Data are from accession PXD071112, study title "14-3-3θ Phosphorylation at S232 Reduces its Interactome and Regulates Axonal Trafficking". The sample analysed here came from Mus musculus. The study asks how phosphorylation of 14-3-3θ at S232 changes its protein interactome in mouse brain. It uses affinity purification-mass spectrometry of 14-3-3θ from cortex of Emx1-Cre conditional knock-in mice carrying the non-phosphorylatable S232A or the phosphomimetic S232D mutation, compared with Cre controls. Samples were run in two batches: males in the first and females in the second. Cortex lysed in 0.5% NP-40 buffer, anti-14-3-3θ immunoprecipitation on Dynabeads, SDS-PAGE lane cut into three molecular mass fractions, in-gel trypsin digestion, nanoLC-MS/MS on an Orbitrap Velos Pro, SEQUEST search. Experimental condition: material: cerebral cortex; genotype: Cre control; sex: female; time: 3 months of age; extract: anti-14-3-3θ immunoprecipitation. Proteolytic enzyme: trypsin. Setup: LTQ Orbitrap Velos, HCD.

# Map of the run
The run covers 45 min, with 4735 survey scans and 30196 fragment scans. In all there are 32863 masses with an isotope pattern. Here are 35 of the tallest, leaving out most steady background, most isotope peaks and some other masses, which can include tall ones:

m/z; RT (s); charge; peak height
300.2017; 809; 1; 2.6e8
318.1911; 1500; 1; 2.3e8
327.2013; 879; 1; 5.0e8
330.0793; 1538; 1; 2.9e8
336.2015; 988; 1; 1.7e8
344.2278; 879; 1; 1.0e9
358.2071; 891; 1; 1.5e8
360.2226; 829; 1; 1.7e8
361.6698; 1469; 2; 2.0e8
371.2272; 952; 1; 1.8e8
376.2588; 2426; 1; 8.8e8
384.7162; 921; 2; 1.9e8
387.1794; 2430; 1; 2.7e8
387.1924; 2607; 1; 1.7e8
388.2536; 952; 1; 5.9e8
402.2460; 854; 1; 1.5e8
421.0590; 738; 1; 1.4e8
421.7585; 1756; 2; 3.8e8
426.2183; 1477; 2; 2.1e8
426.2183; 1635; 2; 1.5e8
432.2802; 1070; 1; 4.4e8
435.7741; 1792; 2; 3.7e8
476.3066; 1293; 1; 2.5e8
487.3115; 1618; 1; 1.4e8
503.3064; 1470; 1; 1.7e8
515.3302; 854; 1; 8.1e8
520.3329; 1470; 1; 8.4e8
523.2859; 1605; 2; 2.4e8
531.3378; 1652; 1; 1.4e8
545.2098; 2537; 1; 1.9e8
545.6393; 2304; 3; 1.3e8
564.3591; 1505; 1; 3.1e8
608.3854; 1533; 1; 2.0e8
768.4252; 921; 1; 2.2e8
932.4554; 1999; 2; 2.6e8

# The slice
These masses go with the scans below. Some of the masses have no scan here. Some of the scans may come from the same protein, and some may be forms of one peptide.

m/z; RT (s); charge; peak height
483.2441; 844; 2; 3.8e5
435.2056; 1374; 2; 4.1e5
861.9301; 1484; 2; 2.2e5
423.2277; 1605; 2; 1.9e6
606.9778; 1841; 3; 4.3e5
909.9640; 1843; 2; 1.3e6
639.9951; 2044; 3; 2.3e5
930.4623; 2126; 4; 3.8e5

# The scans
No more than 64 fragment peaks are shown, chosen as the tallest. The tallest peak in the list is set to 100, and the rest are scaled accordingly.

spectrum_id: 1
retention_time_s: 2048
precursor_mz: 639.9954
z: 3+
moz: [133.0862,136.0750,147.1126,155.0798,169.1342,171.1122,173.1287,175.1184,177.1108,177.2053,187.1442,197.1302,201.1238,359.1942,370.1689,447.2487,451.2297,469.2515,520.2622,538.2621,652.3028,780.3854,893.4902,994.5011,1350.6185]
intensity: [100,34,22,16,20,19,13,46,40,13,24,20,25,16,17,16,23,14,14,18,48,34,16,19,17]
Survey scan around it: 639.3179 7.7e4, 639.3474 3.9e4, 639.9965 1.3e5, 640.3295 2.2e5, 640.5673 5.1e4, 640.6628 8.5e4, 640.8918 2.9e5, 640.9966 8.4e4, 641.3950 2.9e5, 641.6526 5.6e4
Annotated peaks:
a2 169.1342
y1 175.1184
b2 197.1302
internal-PGSQ 370.1689
y7(2+) 447.2487
y3 451.2297
y4 538.2621
y5 652.3028
y6 780.3854
y7 893.4902
Top hit: VPGSQVEVNDIKNSFER
Certainty: fairly high, 90%
Next best: n/a
Protein: SLIT-ROBO Rho GTPase-activating protein 3 (Srgap3, Q812A2)

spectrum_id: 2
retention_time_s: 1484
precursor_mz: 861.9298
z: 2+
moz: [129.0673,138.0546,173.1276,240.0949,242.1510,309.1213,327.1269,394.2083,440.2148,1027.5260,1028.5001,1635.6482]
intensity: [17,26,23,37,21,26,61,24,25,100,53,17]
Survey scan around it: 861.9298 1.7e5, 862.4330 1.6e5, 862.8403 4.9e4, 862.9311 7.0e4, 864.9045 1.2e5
Annotated peaks:
b2 240.0949
internal-LQ 242.1510
b3-H2O 309.1213
b3 327.1269
b4 440.2148
y9 1027.5260
Top hit: QQ(-nh3)SLQQPLSQNQQGR
Certainty: very low, 15%
Next best: Q(-nh3)QSLQQPLSQNQQGR, very low, 15%; anything else, medium, 70%
Localization is not certain.
Protein: Synaptotagmin-7 (Syt7, A0A498WGM0), if the peptide is right

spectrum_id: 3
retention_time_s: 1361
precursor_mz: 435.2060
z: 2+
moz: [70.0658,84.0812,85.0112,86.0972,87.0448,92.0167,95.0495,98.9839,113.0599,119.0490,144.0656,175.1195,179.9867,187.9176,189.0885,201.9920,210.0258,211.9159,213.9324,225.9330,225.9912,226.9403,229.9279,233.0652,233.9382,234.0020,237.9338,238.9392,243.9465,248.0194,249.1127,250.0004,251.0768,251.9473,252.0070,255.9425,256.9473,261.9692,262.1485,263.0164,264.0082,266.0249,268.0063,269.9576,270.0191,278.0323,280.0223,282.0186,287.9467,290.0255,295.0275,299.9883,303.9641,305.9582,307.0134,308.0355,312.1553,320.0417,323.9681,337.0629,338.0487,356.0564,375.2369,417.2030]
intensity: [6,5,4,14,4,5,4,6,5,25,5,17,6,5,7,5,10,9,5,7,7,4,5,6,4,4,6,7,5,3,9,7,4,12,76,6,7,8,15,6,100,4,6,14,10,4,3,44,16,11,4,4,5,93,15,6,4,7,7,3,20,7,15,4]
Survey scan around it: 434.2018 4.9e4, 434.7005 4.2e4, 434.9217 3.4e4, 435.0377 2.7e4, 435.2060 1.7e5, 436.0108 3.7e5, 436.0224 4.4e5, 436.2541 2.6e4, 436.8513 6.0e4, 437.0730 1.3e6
Annotated peaks: none made
Top hit: unassigned

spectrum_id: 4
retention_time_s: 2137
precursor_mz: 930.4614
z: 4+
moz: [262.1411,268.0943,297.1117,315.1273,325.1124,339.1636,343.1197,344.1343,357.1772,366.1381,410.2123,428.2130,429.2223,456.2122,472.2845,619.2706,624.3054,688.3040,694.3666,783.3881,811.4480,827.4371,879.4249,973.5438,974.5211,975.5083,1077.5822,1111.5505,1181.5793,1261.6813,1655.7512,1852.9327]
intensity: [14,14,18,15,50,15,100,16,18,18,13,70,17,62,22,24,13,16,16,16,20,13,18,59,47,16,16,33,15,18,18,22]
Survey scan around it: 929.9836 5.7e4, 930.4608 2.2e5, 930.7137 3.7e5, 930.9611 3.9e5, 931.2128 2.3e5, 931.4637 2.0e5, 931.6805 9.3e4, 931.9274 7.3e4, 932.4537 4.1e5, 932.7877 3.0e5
Annotated peaks:
y2 262.1411
b3-H2O 268.0943
b4-H2O 325.1124
b4 343.1197
a5 428.2130
b5 456.2122
y4-NH3 472.2845
b6 619.2706
b7-H2O 688.3040
y9 973.5438
Top hit: Q(-nh3)SSGLYSLSSVVSVTSSSQPVTC(cam)NVAHPATNTKVDK
Certainty: very low, 30%
Next best: anything else, medium, 70%

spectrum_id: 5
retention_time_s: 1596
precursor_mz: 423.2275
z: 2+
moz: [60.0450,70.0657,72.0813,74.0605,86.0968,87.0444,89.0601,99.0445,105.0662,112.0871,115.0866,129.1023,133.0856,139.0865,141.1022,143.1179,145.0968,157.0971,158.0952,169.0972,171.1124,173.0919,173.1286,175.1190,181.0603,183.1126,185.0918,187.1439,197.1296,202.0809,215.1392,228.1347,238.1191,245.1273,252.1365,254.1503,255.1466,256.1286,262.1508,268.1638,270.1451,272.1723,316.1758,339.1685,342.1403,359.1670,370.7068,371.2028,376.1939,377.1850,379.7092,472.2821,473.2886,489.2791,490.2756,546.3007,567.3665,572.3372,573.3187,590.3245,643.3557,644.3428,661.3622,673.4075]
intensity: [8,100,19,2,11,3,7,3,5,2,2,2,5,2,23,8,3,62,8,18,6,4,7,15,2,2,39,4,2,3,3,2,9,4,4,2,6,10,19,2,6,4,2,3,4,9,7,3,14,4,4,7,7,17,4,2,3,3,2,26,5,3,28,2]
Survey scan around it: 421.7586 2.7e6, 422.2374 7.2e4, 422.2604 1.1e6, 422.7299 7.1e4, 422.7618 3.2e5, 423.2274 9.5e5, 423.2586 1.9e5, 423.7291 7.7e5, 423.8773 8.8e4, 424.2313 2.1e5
Annotated peaks:
immonium S 60.0450
immonium V 72.0813
immonium L/I 86.0968
immonium R-NH3 112.0871
y1-NH3 158.0952
y1 175.1190
b2 228.1347
y2-NH3 245.1273
y2 262.1508
b3-H2O 339.1685
y4 489.2791
Top hit: QVENISR
Certainty: medium, 75%
Next best: QVEINSR, very low, 15%
The peaks leave doubt about the order of one residue pair.
Protein: ATP-binding cassette sub-family C member 12 (Abcc12, Q80WJ6), if the peptide is right

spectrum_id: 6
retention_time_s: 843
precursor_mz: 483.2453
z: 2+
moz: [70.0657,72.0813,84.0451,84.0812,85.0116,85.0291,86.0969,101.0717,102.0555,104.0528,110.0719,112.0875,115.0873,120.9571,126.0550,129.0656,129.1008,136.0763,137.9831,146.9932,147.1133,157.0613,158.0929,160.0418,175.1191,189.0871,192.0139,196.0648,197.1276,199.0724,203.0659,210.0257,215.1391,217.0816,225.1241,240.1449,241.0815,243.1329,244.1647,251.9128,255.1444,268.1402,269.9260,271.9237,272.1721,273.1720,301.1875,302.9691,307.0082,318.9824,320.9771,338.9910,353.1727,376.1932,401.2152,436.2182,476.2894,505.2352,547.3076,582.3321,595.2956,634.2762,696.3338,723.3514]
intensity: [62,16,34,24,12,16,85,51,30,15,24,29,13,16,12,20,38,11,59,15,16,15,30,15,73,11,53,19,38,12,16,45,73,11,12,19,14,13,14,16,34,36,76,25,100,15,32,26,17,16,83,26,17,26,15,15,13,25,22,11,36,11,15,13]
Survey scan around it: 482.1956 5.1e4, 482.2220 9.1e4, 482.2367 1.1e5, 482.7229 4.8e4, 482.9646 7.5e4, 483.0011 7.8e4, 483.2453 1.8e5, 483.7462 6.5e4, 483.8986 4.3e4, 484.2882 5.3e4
Annotated peaks:
immonium P 70.0657
immonium E-H2O 84.0451
immonium L/I 86.0969
immonium Q 101.0717
a1 102.0555
immonium H 110.0719
immonium R-NH3 112.0875
y1-NH3 158.0929
y1 175.1191
a2 215.1391
b2-H2O 225.1241
b2 243.1329
y2-NH3 255.1444
y2 272.1721
y6-H2O(2+) 353.1727
y3 401.2152
y5 595.2956
y6 723.3514
Top hit: EIQGHEPR
Certainty: low, 60%
Next best: EIQGHQ(deam)PR, very low, 5%; anything else, very low, 35%
More than one sequence is compatible with the scan.

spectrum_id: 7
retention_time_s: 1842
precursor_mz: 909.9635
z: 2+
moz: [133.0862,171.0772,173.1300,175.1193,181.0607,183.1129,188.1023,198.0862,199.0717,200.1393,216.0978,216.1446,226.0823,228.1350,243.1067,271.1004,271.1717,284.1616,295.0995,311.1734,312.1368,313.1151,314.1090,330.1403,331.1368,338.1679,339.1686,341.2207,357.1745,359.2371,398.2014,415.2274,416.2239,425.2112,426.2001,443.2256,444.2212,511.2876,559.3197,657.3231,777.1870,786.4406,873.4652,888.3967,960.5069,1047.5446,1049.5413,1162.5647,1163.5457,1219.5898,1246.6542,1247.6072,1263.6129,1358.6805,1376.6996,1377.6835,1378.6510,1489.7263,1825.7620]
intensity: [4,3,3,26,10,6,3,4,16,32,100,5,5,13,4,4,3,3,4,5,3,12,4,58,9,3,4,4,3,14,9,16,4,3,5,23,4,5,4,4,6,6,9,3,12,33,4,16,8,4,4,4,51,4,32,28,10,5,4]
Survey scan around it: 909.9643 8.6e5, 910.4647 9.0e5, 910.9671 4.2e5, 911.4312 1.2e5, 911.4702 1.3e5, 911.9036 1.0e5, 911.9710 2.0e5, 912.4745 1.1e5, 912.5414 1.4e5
Annotated peaks:
y1 175.1193
a2 188.1023
b2-H2O 198.0862
b2-NH3 199.0717
internal-NI-CO 200.1393
b2 216.0978
internal-NI 228.1350
internal-QN 243.1067
y2-NH3 271.1717
b3-NH3 313.1151
b3 330.1403
internal-NII 341.2207
y3 359.2371
a4 415.2274
b4-H2O 425.2112
b4-NH3 426.2001
b4 443.2256
y5 559.3197
y7 786.4406
y8 873.4652
y9 960.5069
y10 1047.5446
y11 1162.5647
y12 1263.6129
y13-H2O 1358.6805
y13 1376.6996
Top hit: SQNIITDSSSLNAEAIR
Certainty: high, 99%
Next best: n/a
Protein: Spectrin beta chain, non-erythrocytic 1 (Sptbn1, Q62261)

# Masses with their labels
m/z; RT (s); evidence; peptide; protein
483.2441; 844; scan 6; EIQGHEPR (uncertain); -
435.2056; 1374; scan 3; unknown; -
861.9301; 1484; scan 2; QQ(-nh3)SLQQPLSQNQQGR (only a guess); Syt7, if the peptide is right
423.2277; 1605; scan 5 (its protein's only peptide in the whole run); QVENISR (uncertain); Abcc12, if the peptide is right (rests on one peptide)
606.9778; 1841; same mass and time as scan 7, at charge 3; SQNIITDSSSLNAEAIR; Sptbn1
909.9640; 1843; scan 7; SQNIITDSSSLNAEAIR; Sptbn1
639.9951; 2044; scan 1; VPGSQVEVNDIKNSFER; Srgap3
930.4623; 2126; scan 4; Q(-nh3)SSGLYSLSSVVSVTSSSQPVTC(cam)NVAHPATNTKVDK (only a guess); -